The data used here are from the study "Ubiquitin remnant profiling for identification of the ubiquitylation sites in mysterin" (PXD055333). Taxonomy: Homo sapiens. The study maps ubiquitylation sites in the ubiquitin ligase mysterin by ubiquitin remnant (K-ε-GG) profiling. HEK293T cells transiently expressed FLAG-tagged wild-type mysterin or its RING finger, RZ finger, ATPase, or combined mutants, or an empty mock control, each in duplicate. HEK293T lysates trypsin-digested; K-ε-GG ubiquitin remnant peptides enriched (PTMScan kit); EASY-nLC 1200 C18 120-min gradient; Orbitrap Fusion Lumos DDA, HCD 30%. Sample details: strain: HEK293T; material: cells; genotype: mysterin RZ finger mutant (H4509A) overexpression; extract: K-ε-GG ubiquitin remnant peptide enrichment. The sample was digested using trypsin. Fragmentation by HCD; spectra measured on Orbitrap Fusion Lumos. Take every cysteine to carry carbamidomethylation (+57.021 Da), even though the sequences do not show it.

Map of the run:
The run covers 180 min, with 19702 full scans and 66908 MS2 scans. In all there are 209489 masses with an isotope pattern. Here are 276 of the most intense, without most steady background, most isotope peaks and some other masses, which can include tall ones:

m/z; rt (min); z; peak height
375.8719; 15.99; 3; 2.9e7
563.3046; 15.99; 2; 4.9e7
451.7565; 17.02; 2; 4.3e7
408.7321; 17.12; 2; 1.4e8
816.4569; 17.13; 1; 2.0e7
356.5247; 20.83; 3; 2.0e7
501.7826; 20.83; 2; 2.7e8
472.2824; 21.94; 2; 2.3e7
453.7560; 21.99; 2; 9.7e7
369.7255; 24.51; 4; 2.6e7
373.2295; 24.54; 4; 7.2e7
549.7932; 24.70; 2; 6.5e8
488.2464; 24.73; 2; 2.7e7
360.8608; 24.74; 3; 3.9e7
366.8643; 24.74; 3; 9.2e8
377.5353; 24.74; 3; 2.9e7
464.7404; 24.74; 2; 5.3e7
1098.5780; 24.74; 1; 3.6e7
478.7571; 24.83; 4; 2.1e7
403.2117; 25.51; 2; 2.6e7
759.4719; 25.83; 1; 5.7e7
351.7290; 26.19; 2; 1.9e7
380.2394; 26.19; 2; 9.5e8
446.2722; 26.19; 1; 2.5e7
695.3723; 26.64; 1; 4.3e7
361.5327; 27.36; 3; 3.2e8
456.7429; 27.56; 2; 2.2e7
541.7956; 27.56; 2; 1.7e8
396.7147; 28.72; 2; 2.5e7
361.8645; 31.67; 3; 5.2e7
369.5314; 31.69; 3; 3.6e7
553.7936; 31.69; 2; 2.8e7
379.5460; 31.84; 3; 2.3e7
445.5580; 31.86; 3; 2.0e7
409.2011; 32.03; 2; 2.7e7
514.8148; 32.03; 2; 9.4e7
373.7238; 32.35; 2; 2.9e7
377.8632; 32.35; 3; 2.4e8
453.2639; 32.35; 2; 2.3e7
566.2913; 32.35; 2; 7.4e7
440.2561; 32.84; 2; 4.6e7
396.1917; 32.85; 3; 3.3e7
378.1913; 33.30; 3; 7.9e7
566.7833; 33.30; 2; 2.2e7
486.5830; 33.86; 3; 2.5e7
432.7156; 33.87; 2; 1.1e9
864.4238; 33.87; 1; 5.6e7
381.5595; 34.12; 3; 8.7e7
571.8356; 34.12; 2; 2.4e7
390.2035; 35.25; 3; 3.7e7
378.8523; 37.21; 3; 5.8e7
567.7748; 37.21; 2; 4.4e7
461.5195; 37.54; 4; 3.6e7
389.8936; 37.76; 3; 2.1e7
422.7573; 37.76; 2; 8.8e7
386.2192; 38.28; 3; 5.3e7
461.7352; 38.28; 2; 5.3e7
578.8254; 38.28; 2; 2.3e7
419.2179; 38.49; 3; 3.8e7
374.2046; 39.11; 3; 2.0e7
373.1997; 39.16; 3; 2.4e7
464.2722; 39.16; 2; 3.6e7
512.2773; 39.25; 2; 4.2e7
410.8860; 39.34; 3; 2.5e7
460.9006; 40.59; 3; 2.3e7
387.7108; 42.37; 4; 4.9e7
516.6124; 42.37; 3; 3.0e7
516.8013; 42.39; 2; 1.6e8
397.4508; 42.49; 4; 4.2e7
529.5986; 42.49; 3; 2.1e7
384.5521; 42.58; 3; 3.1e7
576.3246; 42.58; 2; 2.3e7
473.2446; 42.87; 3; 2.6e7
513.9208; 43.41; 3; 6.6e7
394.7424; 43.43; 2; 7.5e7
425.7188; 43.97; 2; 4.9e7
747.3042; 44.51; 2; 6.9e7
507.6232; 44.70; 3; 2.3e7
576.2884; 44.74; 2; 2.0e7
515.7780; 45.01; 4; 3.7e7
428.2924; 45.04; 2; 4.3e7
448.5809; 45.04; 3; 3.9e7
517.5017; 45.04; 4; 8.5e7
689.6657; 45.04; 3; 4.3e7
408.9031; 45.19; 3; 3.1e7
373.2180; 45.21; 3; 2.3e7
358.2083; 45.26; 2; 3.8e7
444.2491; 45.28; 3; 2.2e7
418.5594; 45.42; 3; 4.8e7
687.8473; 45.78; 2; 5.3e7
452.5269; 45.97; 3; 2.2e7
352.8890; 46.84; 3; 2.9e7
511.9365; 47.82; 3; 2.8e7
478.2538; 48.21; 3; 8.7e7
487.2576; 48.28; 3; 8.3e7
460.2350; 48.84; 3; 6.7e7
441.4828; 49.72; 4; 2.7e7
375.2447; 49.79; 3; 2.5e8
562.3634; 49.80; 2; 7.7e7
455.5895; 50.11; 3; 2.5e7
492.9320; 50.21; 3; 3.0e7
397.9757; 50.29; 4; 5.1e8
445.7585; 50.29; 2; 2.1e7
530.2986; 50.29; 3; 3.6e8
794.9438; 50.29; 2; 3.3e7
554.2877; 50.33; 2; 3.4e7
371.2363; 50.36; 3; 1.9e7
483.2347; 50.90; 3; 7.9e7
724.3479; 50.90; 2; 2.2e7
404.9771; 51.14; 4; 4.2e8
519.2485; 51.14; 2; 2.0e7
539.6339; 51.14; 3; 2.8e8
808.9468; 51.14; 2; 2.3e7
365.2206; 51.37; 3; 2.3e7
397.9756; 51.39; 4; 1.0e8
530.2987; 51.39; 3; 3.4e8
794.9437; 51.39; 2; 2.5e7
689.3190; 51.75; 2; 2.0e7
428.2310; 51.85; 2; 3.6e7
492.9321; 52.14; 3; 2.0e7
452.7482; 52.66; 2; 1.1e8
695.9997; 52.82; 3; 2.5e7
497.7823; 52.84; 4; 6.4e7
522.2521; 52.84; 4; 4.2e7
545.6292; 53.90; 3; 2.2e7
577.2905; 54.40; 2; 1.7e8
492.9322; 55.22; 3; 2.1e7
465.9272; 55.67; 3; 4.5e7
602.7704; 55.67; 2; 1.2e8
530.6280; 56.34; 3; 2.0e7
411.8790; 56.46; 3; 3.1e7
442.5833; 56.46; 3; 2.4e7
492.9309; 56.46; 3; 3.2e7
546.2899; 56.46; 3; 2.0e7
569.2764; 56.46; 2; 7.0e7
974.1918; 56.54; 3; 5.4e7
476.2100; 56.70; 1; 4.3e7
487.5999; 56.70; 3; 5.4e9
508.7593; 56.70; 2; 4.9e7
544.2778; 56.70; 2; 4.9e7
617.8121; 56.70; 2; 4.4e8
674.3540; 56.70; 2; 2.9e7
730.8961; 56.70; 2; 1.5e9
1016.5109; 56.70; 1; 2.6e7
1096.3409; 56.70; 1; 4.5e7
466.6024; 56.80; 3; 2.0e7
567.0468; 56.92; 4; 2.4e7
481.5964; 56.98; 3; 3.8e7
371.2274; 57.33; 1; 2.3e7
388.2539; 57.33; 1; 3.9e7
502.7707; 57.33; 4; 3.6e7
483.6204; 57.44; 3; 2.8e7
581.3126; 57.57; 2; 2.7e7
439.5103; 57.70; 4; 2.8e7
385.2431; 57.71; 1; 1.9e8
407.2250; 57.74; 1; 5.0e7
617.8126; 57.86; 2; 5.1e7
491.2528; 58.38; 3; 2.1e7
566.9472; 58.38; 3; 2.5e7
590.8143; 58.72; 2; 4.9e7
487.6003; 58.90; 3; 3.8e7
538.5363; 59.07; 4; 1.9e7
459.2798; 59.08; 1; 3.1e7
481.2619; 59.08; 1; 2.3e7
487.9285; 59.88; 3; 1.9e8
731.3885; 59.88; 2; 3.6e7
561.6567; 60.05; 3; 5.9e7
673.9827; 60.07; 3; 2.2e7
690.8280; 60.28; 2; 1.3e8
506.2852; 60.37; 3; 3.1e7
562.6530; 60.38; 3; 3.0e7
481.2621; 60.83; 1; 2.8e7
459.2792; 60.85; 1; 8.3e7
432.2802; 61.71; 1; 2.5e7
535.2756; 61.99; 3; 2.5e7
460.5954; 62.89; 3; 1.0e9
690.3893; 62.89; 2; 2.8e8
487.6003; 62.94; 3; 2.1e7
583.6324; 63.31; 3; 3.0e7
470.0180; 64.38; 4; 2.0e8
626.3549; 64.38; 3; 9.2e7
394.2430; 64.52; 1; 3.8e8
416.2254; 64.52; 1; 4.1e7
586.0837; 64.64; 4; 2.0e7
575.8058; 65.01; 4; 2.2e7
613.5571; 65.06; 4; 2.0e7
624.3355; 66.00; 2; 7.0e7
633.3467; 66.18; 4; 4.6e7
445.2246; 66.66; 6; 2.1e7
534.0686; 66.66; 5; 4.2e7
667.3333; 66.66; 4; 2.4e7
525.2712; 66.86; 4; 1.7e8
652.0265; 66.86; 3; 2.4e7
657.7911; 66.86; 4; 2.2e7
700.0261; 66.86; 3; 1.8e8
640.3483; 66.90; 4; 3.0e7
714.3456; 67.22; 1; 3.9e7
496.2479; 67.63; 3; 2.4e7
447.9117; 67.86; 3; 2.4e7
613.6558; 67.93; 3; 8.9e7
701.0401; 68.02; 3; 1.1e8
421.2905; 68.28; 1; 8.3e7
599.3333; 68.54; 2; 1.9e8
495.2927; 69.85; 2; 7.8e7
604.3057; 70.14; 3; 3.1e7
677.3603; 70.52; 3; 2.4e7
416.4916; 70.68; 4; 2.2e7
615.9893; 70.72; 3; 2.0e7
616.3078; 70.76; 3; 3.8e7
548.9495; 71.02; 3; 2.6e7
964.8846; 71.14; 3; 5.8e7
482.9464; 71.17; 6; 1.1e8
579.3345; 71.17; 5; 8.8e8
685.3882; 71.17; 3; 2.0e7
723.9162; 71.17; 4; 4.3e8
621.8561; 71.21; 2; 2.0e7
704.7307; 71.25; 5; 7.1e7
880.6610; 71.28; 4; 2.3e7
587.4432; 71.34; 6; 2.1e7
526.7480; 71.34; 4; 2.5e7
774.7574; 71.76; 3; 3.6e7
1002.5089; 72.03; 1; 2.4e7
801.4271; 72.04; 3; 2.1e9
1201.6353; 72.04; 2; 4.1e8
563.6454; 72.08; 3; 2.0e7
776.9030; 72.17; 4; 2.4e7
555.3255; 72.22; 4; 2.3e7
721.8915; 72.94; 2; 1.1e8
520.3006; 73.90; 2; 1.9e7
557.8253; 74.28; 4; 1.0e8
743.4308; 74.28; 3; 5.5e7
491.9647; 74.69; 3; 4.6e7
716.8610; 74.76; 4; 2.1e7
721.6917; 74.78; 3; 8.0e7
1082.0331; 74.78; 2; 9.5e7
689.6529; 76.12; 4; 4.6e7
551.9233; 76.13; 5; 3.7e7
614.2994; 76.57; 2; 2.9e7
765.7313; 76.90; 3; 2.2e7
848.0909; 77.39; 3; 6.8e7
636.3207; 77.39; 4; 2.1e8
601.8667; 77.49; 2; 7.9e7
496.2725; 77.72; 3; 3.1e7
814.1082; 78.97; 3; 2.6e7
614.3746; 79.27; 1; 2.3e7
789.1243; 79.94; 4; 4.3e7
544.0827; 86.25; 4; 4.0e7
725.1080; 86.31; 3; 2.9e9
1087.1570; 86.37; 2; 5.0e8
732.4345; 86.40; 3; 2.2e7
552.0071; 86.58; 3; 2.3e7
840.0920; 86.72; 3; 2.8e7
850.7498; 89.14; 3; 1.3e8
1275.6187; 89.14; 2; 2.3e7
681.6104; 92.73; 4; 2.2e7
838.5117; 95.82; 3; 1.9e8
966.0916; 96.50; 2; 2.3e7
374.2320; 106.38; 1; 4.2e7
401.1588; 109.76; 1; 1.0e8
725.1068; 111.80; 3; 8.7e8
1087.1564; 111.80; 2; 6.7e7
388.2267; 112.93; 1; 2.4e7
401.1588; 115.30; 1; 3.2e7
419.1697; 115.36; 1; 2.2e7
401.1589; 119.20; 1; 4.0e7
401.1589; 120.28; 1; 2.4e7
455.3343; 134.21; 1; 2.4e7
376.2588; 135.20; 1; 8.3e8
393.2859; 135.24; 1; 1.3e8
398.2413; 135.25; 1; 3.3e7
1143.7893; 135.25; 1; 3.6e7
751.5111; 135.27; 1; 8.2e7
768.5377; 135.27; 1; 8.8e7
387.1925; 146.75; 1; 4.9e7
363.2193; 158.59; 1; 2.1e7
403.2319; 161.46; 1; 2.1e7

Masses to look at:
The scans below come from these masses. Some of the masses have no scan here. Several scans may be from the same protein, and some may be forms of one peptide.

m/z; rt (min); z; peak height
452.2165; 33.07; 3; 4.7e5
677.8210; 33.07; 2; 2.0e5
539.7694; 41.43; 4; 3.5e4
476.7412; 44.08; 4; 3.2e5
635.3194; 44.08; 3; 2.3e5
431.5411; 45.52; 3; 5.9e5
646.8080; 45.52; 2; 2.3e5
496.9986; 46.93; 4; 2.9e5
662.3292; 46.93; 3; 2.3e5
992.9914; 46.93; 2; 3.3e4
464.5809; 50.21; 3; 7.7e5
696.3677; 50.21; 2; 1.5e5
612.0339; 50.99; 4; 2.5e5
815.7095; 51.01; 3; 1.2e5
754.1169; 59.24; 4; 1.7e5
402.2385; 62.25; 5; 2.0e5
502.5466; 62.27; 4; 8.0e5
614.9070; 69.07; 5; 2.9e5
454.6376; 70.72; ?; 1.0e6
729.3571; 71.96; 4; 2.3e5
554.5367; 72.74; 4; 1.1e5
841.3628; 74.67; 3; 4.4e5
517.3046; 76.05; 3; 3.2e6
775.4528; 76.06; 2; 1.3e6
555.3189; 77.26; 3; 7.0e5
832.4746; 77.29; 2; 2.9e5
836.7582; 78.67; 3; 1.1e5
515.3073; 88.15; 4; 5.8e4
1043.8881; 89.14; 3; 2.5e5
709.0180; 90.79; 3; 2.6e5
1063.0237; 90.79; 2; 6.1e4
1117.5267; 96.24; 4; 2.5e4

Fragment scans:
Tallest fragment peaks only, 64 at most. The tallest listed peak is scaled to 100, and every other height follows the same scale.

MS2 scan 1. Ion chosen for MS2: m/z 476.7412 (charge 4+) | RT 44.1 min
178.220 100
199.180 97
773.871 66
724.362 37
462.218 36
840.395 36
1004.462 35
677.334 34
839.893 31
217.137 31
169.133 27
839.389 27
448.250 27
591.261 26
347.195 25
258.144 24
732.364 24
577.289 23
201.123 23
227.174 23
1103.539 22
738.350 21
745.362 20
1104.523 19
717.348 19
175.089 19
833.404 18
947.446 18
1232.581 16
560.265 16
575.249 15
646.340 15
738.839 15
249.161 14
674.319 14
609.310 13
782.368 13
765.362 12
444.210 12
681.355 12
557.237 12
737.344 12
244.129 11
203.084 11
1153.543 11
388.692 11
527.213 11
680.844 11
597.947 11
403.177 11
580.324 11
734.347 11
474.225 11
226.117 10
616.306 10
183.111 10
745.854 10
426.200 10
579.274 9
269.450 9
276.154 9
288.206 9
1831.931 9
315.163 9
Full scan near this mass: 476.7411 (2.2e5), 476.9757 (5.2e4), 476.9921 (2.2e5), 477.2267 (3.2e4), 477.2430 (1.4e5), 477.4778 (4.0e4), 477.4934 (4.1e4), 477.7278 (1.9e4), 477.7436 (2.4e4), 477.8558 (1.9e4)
Match: IIMADKEVGNK[GG]EDAEK, probability 99%
From: BRCA1-A complex subunit RAP80 (UIMC1, Q96RL1)
Assigned peaks:
- a2, 199.180
- b2, 227.174
- y2-H2O, 258.144
- y2, 276.154
- ADK internal, 315.163
- y3, 347.195
- y4-H2O, 444.210
- y4, 462.218
- y7^2, 474.225
- y5, 591.261
- y11^2, 680.844
- y12^2, 738.350
- y13-NH3^2, 765.362
- y13^2, 773.871
- y6, 833.404
- y14^2, 839.389
- y14^2+i, 839.893
- y14^2+2i, 840.395
- y7, 947.446
- y8, 1004.462
- y9, 1103.539
- y10, 1232.581

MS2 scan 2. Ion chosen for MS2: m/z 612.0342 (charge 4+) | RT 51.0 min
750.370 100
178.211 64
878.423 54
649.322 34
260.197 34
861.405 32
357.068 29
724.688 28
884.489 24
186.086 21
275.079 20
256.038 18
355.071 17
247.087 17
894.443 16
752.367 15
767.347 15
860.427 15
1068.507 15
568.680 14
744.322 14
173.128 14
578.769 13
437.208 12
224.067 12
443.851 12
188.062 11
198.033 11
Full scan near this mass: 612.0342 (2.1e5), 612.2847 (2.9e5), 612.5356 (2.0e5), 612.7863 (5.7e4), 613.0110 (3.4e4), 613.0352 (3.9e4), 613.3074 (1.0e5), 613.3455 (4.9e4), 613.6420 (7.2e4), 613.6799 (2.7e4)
Match: NCGQTVHDEVANK[GG]QTMEELK, probability 90%
From: Hepatocyte growth factor-regulated tyrosine kinase substrate (HGS, O14964)
Assigned peaks:
- GQ internal, 186.086
- a2, 247.087
- y2, 260.197
- b2, 275.079
- y5, 649.322
- y6, 750.370
- y7-H2O, 860.427
- y7-NH3, 861.405
- y7, 878.423

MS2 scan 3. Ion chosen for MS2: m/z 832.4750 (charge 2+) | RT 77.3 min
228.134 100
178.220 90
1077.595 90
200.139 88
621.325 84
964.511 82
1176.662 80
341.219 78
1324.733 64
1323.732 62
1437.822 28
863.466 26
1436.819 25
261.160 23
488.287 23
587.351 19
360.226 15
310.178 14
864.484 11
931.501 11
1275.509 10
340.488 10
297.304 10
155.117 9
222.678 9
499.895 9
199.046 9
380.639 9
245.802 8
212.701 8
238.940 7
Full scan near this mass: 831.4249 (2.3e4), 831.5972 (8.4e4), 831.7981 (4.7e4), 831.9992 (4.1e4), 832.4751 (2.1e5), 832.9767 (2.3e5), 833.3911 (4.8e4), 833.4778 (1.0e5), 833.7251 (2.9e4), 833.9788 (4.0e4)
Match: NILFVITK[GG]PDVYK, probability 99%
From: Nascent polypeptide-associated complex subunit alpha (NACA, Q13765) (or a close relative)
Assigned peaks:
- a2, 200.139
- b2, 228.134
- LF internal, 261.160
- y2, 310.178
- b3, 341.219
- LFV internal, 360.226
- b4, 488.287
- b5, 587.351
- y5, 621.325
- y6, 863.466
- y7, 964.511
- y8, 1077.595
- y9, 1176.662
- y10, 1323.732
- y10+i, 1324.733
- y11, 1436.819
- y11+i, 1437.822

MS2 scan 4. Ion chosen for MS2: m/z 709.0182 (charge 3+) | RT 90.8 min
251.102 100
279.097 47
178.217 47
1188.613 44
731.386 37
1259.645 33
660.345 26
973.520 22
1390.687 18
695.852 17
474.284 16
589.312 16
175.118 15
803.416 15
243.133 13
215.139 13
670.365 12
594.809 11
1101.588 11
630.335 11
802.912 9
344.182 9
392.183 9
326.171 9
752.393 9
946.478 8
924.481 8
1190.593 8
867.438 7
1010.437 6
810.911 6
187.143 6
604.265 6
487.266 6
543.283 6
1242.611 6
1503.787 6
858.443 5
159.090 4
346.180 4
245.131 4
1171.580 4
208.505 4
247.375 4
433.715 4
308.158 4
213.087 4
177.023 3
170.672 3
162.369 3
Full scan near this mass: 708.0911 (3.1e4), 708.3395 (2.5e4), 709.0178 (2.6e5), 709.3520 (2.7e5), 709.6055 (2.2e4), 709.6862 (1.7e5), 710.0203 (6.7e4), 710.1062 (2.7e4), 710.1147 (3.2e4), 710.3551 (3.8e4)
Match: DYLETLMASQK[GG]AADWIR, probability 99%
From: tRNA-dihydrouridine(47) synthase [NAD(P)(+)]-like (DUS3L, Q96G46)
Assigned peaks:
- imm(W), 159.090
- y1, 175.118
- TL-CO internal, 187.143
- TL internal, 215.139
- LE internal, 243.133
- LM internal, 245.131
- a2, 251.102
- b2, 279.097
- LET-H2O internal, 326.171
- LET internal, 344.182
- TLM internal, 346.180
- b3, 392.183
- y3, 474.284
- y7^2, 487.266
- y4, 589.312
- y9^2, 594.809
- b5-H2O, 604.265
- y10^2, 630.335
- y5, 660.345
- y11^2, 695.852
- y6, 731.386
- y12^2, 752.393
- y13^2, 802.912
- y13^2+i, 803.416
- y14-H2O^2, 858.443
- y14^2, 867.438
- y7, 973.520
- y8, 1101.588
- y9-NH3, 1171.580
- y9, 1188.613
- y10-NH3, 1242.611
- y10, 1259.645
- y11, 1390.687
- y12, 1503.787

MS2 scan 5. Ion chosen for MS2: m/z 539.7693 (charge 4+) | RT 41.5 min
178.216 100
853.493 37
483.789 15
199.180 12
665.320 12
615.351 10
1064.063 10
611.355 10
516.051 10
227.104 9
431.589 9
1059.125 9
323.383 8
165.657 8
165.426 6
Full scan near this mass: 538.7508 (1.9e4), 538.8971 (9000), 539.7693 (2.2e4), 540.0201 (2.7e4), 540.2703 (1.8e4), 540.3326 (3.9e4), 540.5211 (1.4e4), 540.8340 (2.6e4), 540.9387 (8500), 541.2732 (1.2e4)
Match: K[GG]ETKPEPMEEDLPENKK, probability 35%; KETK[GG]PEPMEEDLPENKK, probability 25%
Same sequence; the site is what is uncertain.
From: Stress-induced-phosphoprotein 1 (STIP1, P31948), if the peptide is right
Assigned peaks, assuming the first:
- y5, 615.351
- y11^2, 665.320

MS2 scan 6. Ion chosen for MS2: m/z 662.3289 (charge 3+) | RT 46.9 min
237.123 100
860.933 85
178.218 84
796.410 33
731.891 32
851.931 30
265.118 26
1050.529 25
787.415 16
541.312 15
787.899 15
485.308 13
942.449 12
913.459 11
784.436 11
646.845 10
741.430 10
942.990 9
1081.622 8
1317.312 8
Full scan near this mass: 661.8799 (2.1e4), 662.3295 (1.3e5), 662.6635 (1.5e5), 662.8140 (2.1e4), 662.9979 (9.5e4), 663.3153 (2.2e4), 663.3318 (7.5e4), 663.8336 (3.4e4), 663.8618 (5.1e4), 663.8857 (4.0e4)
Match: TYEEGLK[GG]HEANNPQLK, probability 99%
From: Stress-induced-phosphoprotein 1 (STIP1, P31948)
Assigned peaks:
- a2, 237.123
- b2, 265.118
- y4, 485.308
- y10^2, 646.845
- y12^2, 731.891
- y7, 784.436
- y13-H2O^2, 787.415
- y13-NH3^2, 787.899
- y13^2, 796.410
- y14-H2O^2, 851.931
- y14^2, 860.933
- y8, 913.459
- y15^2, 942.449
- y9, 1050.529

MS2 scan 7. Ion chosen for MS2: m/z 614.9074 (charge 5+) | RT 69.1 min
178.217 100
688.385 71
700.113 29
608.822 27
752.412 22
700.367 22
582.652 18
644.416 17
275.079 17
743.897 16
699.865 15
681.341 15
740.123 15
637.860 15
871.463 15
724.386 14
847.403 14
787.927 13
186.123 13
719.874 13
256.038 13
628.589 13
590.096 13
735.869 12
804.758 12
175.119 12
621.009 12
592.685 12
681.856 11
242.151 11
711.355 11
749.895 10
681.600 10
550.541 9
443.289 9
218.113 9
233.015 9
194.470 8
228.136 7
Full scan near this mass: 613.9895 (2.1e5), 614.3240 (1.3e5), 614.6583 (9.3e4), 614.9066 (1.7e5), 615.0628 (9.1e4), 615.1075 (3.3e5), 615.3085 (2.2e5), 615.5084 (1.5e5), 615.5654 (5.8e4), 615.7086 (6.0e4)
Match: NCGQTVHDEVANK[GG]QTMEELKDLLKR, probability 90%
From: Hepatocyte growth factor-regulated tyrosine kinase substrate (HGS, O14964)
Assigned peaks:
- y1, 175.119
- b2, 275.079
- y7^2, 443.289
- y13^3, 582.652
- y10^2, 637.860
- y5, 644.416
- y11^2, 688.385
- y12-NH3^2, 743.897
- y12^2, 752.412

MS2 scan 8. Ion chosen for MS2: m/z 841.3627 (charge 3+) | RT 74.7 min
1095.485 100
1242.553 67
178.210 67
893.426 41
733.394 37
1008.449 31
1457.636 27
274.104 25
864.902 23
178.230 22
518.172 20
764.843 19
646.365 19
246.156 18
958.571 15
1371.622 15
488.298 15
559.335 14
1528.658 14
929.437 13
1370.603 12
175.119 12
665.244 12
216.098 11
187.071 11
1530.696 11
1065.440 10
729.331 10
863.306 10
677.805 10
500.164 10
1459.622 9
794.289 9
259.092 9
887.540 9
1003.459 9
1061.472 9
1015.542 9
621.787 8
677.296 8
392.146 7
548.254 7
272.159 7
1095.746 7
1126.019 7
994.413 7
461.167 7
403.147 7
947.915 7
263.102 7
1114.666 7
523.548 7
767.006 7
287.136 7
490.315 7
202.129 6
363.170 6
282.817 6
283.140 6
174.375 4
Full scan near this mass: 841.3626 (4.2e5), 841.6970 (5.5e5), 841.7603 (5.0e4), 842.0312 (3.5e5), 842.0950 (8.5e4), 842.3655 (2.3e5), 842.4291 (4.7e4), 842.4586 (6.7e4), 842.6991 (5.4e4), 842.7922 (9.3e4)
Match: SGEEDFESLASQFSDCSSAK[GG]AR, probability 99%
From: Peptidyl-prolyl cis-trans isomerase NIMA-interacting 1 (PIN1, Q13526)
Assigned peaks:
- y1, 175.119
- GE internal, 187.071
- SQ internal, 216.098
- y2, 246.156
- EE internal, 259.092
- DF internal, 263.102
- SLA internal, 272.159
- b3, 274.104
- ASQ internal, 287.136
- SQF internal, 363.170
- EDF internal, 392.146
- b4, 403.147
- y3, 488.298
- b5-H2O, 500.164
- b5, 518.172
- y9^2, 548.254
- y4, 559.335
- y10^2, 621.787
- y5, 646.365
- b6, 665.244
- y11-NH3^2, 677.296
- y12^2, 729.331
- y6, 733.394
- y13^2, 764.843
- b7, 794.289
- b8-H2O, 863.306
- y15^2, 864.902
- y7, 893.426
- y16^2, 929.437
- b9, 994.413
- y8, 1008.449
- b10, 1065.440
- y9, 1095.485
- y10, 1242.553
- y11, 1370.603
- y12, 1457.636
- y13, 1528.658

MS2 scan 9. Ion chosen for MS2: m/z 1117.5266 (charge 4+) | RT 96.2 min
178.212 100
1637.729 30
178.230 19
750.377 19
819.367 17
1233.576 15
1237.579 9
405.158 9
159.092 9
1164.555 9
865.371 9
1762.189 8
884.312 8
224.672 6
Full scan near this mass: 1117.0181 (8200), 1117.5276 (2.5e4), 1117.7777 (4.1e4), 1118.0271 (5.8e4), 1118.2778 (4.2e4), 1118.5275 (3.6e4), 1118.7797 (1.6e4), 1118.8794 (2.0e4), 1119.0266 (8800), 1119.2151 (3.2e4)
Match: HCLPTLADAK[GG]GLQDTGGTVNYFWGIPFCPDGVDPNQYTK, probability 60%
From: BRCA1-A complex subunit RAP80 (UIMC1, Q96RL1), if the peptide is right
Assigned peaks:
- imm(W), 159.092
- PFC internal, 405.158
- y6, 750.377
- y14^2, 819.367
- y11, 1233.576
- b22^2, 1237.579
- y14, 1637.729

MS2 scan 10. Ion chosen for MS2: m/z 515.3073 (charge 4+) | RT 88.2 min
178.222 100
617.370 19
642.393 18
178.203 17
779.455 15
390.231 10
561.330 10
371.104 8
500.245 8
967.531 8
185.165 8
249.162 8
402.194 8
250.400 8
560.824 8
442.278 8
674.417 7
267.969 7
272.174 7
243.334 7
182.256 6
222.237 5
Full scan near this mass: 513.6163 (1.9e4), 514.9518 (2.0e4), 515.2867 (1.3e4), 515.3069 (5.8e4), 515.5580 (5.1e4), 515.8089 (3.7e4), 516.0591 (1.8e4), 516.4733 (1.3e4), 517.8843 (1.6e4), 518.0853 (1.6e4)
Match: VIK[GG]GAEILEVLHSLPAVR, probability 90%
From: 26S proteasome non-ATPase regulatory subunit 6 (PSMD6, Q15008)
Assigned peaks:
- a2, 185.165
- y7^2, 390.231
- y4, 442.278
- K[GG]GAE internal, 500.245
- y10^2, 560.824
- y10^2+i, 561.330
- y11^2, 617.370
- y6, 642.393
- y7, 779.455

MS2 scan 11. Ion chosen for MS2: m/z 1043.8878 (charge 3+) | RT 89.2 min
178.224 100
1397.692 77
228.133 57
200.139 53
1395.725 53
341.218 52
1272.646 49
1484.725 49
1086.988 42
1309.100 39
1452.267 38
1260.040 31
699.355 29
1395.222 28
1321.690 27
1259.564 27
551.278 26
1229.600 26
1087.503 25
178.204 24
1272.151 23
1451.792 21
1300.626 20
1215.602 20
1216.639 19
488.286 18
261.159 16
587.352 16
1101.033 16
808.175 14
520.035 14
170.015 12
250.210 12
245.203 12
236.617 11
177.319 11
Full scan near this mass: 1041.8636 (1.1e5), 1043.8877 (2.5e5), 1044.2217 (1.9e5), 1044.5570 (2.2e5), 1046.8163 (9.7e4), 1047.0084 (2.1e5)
Against scan 3, the neutral mass is about 1465.71 Da heavier. Shared peaks include scan 3's b2, b3, b4 and b5.
Match: NILFVITKPDVYK[GG]SPASDTYIVFGEAK, probability 80%; NILFVITK[GG]PDVYKSPASDTYIVFGEAK, probability 10%
Same sequence; the site is what is uncertain.
From: Nascent polypeptide-associated complex subunit alpha (NACA, Q13765)
Assigned peaks, assuming the first:
- a2, 200.139
- b2, 228.133
- LF internal, 261.159
- b3, 341.218
- b4, 488.286
- y5, 551.278
- b5, 587.352
- y13^2, 699.355
- y19^2, 1101.033
- y21^2, 1215.602
- y11, 1229.600
- y22^2, 1272.151
- y22^2+i, 1272.646
- y12, 1300.626
- y23^2, 1321.690
- y24^2, 1395.222
- y24^2+i, 1395.725
- y13, 1397.692
- y14, 1484.725

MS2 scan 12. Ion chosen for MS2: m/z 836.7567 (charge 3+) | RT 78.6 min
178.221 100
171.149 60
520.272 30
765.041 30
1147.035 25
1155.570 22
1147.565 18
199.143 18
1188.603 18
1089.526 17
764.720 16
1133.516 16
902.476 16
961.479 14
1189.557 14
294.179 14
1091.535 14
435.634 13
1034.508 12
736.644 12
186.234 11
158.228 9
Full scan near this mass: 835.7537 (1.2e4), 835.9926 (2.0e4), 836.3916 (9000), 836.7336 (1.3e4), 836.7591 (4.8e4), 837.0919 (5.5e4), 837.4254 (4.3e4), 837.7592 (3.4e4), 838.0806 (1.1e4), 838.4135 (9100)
Match: VVQDTYQIMK[GG]VEGHVFPEFK, probability 90%
From: Hepatocyte growth factor-regulated tyrosine kinase substrate (HGS, O14964)
Assigned peaks:
- a2, 171.149
- b2, 199.143
- y2, 294.179
- y4, 520.272
- b17-H2O^2, 1034.508
- y9, 1089.526
- y17^2, 1091.535
- y18-NH3^2, 1147.035
- y18^2, 1155.570
- y10, 1188.603

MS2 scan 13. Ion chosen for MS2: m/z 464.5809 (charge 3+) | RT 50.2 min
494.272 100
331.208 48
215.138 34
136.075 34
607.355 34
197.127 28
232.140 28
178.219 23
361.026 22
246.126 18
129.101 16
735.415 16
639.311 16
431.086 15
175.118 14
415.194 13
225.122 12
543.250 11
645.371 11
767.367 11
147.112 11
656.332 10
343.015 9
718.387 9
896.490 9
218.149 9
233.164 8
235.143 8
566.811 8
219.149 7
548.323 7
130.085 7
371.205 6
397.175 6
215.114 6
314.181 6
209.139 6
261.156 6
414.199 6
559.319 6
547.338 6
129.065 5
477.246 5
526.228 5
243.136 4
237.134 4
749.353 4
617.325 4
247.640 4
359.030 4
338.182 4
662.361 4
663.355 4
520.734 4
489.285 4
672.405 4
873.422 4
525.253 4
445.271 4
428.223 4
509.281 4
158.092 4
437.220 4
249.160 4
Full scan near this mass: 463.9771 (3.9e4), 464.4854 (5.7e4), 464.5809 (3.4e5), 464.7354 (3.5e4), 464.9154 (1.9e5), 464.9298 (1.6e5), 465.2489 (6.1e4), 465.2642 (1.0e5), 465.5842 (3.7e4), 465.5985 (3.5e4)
Match: IGDK[GG]EGALTAFR, probability 90%
From: 26S proteasome non-ATPase regulatory subunit 6 (PSMD6, Q15008)
Assigned peaks:
- y1-NH3, 158.092
- y1, 175.118
- y4^2, 247.640
- GDK[GG] internal, 415.194
- y4-NH3, 477.246
- y4, 494.272
- y5, 607.355
- b5-H2O, 639.311
- y7-NH3, 718.387
- y7, 735.415
- b7-H2O, 767.367

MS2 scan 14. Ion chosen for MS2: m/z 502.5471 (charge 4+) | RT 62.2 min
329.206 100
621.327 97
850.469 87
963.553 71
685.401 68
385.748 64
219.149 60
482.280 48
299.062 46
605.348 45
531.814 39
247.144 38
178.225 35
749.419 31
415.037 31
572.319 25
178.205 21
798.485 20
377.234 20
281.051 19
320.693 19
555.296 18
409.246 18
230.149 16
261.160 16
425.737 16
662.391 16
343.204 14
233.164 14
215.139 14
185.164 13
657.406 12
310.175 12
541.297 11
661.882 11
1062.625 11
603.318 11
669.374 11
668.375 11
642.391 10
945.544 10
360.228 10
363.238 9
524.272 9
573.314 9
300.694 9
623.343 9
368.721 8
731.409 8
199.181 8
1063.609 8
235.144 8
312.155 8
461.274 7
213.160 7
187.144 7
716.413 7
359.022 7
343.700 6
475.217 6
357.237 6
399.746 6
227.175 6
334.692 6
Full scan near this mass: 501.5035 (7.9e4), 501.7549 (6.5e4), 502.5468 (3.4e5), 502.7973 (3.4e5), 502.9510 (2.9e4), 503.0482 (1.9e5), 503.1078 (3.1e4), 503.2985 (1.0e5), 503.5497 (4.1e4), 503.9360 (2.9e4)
Match: K[GG]SKNILFVITKPDVYK, probability 65%; KSK[GG]NILFVITKPDVYK, probability 30%
Same sequence; the site is what is uncertain.
From: Nascent polypeptide-associated complex subunit alpha (NACA, Q13765) (or a close relative)
Assigned peaks, assuming the first:
- VI-CO internal, 185.164
- IT-CO internal, 187.144
- IL-CO internal, 199.181
- VI internal, 213.160
- IT internal, 215.139
- FV-CO internal, 219.149
- IL internal, 227.175
- TK internal, 230.149
- LF-CO internal, 233.164
- FV internal, 247.144
- LF internal, 261.160
- y2, 310.175
- PDV internal, 312.155
- b5-NH3^2, 334.692
- b5^2, 343.204
- LFV internal, 360.228
- b6^2, 399.746
- y3, 409.246
- y7^2, 425.737
- FVIT internal, 461.274
- PDVY internal, 475.217
- y8^2, 482.280
- y4, 524.272
- y9^2, 531.814
- b4, 572.319
- y5-H2O, 603.318
- y10^2, 605.348
- y5, 621.327
- a5, 657.406
- b5-NH3, 668.375
- b5, 685.401
- y6-H2O, 731.409
- y6, 749.419
- b6, 798.485
- y7, 850.469
- b7, 945.544
- y8, 963.553
- y9, 1062.625

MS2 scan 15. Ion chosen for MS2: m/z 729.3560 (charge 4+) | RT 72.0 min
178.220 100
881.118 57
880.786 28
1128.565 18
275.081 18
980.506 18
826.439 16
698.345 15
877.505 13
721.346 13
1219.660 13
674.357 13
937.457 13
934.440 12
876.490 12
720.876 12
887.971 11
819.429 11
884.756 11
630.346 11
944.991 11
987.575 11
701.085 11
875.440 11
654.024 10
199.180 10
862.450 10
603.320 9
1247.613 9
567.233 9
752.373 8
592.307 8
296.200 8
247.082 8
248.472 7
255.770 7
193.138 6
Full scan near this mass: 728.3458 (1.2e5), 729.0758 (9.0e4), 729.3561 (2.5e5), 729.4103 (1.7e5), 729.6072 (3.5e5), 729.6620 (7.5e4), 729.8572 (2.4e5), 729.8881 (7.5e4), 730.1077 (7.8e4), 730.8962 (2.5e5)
Match: NCGQTVHDEVANK[GG]QTMEELKDLLK, probability 90%
From: Hepatocyte growth factor-regulated tyrosine kinase substrate (HGS, O14964)
Assigned peaks:
- a2, 247.082
- b2, 275.081
- y14^3, 592.307
- y11^2, 674.357
- y18^3, 752.373
- y22^3, 880.786
- y22^3+i, 881.118
- y14^2, 887.971
- y8, 987.575
- y10, 1219.660

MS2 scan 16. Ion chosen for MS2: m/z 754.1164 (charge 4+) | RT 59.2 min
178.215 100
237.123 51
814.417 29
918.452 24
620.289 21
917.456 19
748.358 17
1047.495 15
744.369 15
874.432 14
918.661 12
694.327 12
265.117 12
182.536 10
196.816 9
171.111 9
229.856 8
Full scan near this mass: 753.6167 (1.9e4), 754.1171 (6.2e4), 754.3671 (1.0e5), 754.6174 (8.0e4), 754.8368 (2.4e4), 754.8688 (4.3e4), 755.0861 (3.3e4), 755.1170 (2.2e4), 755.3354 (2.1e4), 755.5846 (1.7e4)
Match: TYEEGLKHEANNPQLK[GG]EGLQNMEAR, probability 45%; TYEEGLK[GG]HEANNPQLKEGLQNMEAR, probability 15%
Same sequence; the site is what is uncertain.
From: Stress-induced-phosphoprotein 1 (STIP1, P31948), if the peptide is right
Assigned peaks, assuming the first:
- a2, 237.123
- b2, 265.117
- y5, 620.289
- y6, 748.358
- y13^2, 814.417
- y8, 918.452
- y9, 1047.495

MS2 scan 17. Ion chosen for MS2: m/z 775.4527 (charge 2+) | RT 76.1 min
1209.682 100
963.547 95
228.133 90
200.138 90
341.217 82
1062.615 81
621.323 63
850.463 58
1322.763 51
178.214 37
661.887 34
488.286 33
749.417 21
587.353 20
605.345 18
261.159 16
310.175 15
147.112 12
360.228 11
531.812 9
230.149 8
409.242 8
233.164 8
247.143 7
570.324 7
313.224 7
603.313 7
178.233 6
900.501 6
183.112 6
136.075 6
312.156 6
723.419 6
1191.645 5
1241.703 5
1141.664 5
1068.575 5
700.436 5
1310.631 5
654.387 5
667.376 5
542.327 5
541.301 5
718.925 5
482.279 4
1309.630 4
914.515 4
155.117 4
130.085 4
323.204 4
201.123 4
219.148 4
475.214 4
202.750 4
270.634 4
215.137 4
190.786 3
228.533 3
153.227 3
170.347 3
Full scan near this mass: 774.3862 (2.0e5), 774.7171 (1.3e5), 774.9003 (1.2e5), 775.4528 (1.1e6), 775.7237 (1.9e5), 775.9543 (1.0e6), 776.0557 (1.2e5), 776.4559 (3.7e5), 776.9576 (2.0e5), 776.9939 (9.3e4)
Against scan 3, this peptide measures about 114.04 Da lighter. Shared peaks include scan 3's b2, b3, b4, b5, y2 and y5. Moved by the same mass: scan 3's y6 to 749.417, y7 to 850.463, y8 to 963.547, y9 to 1062.615, y10 to 1209.682.
Match: NILFVITKPDVYK, probability 99%
From: Nascent polypeptide-associated complex subunit alpha (NACA, Q13765) (or a close relative)
Assigned peaks:
- y1-NH3, 130.085
- imm(Y), 136.075
- y1, 147.112
- a2, 200.138
- IT internal, 215.137
- FV-CO internal, 219.148
- b2, 228.133
- TK internal, 230.149
- LF-CO internal, 233.164
- FV internal, 247.143
- LF internal, 261.159
- y2, 310.175
- PDV internal, 312.156
- a3, 313.224
- b3-H2O, 323.204
- b3, 341.217
- LFV internal, 360.228
- y3, 409.242
- PDVY internal, 475.214
- y8^2, 482.279
- b4, 488.286
- y9^2, 531.812
- b5-NH3, 570.324
- b5, 587.353
- y5-H2O, 603.313
- y10^2, 605.345
- y5, 621.323
- y11^2, 661.887
- b6, 700.436
- y6, 749.417
- y7, 850.463
- y8, 963.547
- y9, 1062.615
- b10, 1141.664
- y10, 1209.682
- y11, 1322.763

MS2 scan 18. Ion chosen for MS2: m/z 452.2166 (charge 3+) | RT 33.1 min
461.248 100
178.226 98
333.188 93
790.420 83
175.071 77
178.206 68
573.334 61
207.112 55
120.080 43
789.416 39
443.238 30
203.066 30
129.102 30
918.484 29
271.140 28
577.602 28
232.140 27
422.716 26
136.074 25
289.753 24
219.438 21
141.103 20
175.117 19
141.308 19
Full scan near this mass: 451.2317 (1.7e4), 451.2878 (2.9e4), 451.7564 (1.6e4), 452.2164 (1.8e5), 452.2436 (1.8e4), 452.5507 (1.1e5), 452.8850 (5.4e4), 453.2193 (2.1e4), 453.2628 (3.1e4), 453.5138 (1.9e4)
Match: DSSFQSK[GG]QTGR, probability 99%
From: DNA polymerase delta catalytic subunit (POLD1, P28340)
Assigned peaks:
- imm(F), 120.080
- a2, 175.071
- y1, 175.117
- b2, 203.066
- y2, 232.140
- y3, 333.188
- y4-H2O, 443.238
- y4, 461.248
- y6, 790.420
- y7, 918.484

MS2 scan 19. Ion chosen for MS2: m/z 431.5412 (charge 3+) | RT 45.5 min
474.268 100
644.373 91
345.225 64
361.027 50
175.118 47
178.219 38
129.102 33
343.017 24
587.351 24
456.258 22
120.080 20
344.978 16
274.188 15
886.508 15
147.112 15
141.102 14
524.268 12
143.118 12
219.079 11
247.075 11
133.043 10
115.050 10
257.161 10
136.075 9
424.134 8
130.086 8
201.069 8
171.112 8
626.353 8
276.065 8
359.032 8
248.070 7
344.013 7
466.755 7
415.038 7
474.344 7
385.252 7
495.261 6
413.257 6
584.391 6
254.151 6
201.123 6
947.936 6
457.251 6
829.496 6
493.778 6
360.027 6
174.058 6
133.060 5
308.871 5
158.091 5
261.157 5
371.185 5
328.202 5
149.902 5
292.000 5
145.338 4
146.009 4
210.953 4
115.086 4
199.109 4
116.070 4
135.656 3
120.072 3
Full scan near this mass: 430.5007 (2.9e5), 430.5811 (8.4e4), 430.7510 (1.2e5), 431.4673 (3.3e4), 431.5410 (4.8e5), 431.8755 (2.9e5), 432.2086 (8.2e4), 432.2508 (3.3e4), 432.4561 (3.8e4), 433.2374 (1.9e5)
Match: MDCK[GG]GLEAVR, probability 99%
From: DNA polymerase delta catalytic subunit (POLD1, P28340)
Assigned peaks:
- imm(C(cam)), 133.043
- GL-CO internal, 143.118
- y1-NH3, 158.091
- GL internal, 171.112
- y1, 175.118
- a2, 219.079
- b2, 247.075
- DC-CO internal, 248.070
- y2-NH3, 257.161
- y2, 274.188
- DC internal, 276.065
- y3-NH3, 328.202
- y3, 345.225
- y4-H2O, 456.258
- y4, 474.268
- y5, 587.351
- y6, 644.373
- y7, 886.508

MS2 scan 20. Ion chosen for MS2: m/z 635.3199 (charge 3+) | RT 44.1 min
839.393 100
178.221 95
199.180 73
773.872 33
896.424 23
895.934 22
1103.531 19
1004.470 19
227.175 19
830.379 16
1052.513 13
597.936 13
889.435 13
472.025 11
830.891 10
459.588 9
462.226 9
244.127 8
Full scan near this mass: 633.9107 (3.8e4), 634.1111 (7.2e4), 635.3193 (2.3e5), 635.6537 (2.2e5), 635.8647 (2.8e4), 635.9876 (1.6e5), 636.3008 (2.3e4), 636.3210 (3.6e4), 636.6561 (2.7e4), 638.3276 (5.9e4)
The same neutral mass as scan 1, in a different charge state and at about the same time. Recurring here: scan 1's b2, y4, y8, y9, y13^2 and y14^2.
Match: IIMADKEVGNK[GG]EDAEK, probability 85%
From: BRCA1-A complex subunit RAP80 (UIMC1, Q96RL1)
Assigned peaks:
- a2, 199.180
- b2, 227.175
- DK internal, 244.127
- y4, 462.226
- y13^2, 773.872
- y14-H2O^2, 830.379
- y14-NH3^2, 830.891
- y14^2, 839.393
- y15^2, 895.934
- y8, 1004.470
- y9, 1103.531

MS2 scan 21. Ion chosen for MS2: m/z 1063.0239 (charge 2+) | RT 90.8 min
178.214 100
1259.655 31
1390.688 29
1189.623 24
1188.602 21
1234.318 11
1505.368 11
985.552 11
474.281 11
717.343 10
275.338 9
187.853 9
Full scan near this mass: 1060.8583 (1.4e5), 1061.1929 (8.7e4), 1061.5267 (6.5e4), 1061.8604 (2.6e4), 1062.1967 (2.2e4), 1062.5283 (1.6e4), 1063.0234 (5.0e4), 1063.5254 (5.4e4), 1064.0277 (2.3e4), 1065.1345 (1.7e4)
The same neutral mass as scan 4, at another charge and at about the same time. Shared peaks include scan 4's y3, y9, y10 and y11.
Match: DYLETLMASQK[GG]AADWIR, probability 90%
From: tRNA-dihydrouridine(47) synthase [NAD(P)(+)]-like (DUS3L, Q96G46)
Assigned peaks:
- y3, 474.281
- b6-H2O, 717.343
- y9, 1188.602
- y10, 1259.655
- y11, 1390.688

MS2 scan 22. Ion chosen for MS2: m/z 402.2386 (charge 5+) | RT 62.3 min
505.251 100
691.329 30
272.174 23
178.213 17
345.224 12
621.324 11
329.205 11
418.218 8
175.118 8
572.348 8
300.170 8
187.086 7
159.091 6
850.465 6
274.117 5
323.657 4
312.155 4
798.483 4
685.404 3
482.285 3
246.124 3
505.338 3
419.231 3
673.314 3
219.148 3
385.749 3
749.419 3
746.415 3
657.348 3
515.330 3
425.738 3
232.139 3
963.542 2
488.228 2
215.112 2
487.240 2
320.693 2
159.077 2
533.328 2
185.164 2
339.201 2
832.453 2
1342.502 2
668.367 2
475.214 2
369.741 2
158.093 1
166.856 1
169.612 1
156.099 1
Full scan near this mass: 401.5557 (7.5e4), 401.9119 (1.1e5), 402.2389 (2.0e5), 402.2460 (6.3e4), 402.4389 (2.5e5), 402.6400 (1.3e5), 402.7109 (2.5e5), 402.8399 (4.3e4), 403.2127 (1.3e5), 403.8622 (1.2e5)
Against scan 17, this peptide measures about 457.27 Da heavier. The peaks in common include that scan's y5, y6, y7, y8 and y8^2. Moved by the same mass: that scan's b2 to 685.404 (b5 here), b3 to 798.483 (b6 here).
Match: K[GG]SKNILFVITKPDVYK, probability 75%; KSK[GG]NILFVITKPDVYK, probability 15%
Same sequence; the site is what is uncertain.
From: Nascent polypeptide-associated complex subunit alpha (NACA, Q13765) (or a close relative)
Assigned peaks, assuming the first:
- y7^2, 425.738
- y8^2, 482.285
- y5, 621.324
- b5-NH3, 668.367
- b5, 685.404
- y6, 749.419
- b6, 798.483
- y7-H2O, 832.453
- y7, 850.465
- y8, 963.542

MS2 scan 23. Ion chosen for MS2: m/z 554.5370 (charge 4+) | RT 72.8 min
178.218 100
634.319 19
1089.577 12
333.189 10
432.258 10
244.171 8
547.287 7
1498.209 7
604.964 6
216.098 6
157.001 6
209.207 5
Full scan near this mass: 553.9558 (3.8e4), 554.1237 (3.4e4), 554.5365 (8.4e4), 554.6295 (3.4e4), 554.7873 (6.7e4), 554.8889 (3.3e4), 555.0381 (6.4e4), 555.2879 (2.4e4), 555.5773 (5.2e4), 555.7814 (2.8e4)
Match: K[GG]YSIFTEKDEILSDVASR, probability 30%; KYSIFTEK[GG]DEILSDVASR, probability 30%
Same sequence; the site is what is uncertain.
From: Cysteine protease ATG4B (ATG4B, Q9Y4P1), if the peptide is right
Assigned peaks, assuming the first:
- y3, 333.189
- y4, 432.258
- y5, 547.287
- y6, 634.319

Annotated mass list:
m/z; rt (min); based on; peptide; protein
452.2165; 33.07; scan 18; DSSFQSK[GG]QTGR; POLD1
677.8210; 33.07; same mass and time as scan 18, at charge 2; DSSFQSK[GG]QTGR; POLD1
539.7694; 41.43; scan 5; K[GG]ETKPEPMEEDLPENKK (only a guess); STIP1, if the peptide is right
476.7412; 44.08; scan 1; IIMADKEVGNK[GG]EDAEK; UIMC1
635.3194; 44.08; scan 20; IIMADKEVGNK[GG]EDAEK; UIMC1
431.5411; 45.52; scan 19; MDCK[GG]GLEAVR; POLD1
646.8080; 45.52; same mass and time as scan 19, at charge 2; MDCK[GG]GLEAVR; POLD1
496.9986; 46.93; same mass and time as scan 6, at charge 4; TYEEGLK[GG]HEANNPQLK; STIP1
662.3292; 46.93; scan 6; TYEEGLK[GG]HEANNPQLK; STIP1
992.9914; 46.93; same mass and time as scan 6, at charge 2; TYEEGLK[GG]HEANNPQLK; STIP1
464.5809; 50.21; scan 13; IGDK[GG]EGALTAFR; PSMD6
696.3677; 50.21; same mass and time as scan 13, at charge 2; IGDK[GG]EGALTAFR; PSMD6
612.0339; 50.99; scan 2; NCGQTVHDEVANK[GG]QTMEELK; HGS
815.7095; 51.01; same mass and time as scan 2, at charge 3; NCGQTVHDEVANK[GG]QTMEELK; HGS
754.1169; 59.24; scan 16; TYEEGLKHEANNPQLK[GG]EGLQNMEAR (only a guess); STIP1, if the peptide is right
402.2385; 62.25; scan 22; K[GG]SKNILFVITKPDVYK (site uncertain); NACA (or a close relative)
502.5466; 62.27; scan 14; K[GG]SKNILFVITKPDVYK (site uncertain); NACA (or a close relative)
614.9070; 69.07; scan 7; NCGQTVHDEVANK[GG]QTMEELKDLLKR; HGS
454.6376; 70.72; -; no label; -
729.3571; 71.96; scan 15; NCGQTVHDEVANK[GG]QTMEELKDLLK; HGS
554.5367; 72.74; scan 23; K[GG]YSIFTEKDEILSDVASR (only a guess); ATG4B, if the peptide is right
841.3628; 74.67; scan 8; SGEEDFESLASQFSDCSSAK[GG]AR; PIN1
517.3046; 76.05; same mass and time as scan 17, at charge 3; NILFVITKPDVYK; NACA (or a close relative)
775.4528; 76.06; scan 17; NILFVITKPDVYK; NACA (or a close relative)
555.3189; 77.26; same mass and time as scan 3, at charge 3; NILFVITK[GG]PDVYK; NACA (or a close relative)
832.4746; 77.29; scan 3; NILFVITK[GG]PDVYK; NACA (or a close relative)
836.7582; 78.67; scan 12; VVQDTYQIMK[GG]VEGHVFPEFK; HGS
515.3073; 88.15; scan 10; VIK[GG]GAEILEVLHSLPAVR; PSMD6
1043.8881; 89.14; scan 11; NILFVITKPDVYK[GG]SPASDTYIVFGEAK (site uncertain); NACA
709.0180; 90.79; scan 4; DYLETLMASQK[GG]AADWIR; DUS3L
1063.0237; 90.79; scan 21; DYLETLMASQK[GG]AADWIR; DUS3L
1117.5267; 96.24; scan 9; HCLPTLADAK[GG]GLQDTGGTVNYFWGIPFCPDGVDPNQYTK (uncertain); UIMC1, if the peptide is right

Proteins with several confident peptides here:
- Scans 2, 7, 12 and 15: 4 peptides of Hepatocyte growth factor-regulated tyrosine kinase substrate (HGS, O14964). These scans cover residues 74-98 and 127-146 of its 777 residues.
- Scans 3, 11, 14, 17 and 22: 3 peptides of Nascent polypeptide-associated complex subunit alpha (NACA, Q13765). These scans cover residues 98-127 of its 215 residues. 2 of the peptides could also come from a close relative.
- Scans 10 and 13: 2 peptides of 26S proteasome non-ATPase regulatory subunit 6 (PSMD6, Q15008). These scans cover residues 114-125 and 240-257 of its 389 residues.
- Scans 18 and 19: 2 peptides of DNA polymerase delta catalytic subunit (POLD1, P28340). These scans cover residues 433-443 and 824-833 of its 1107 residues.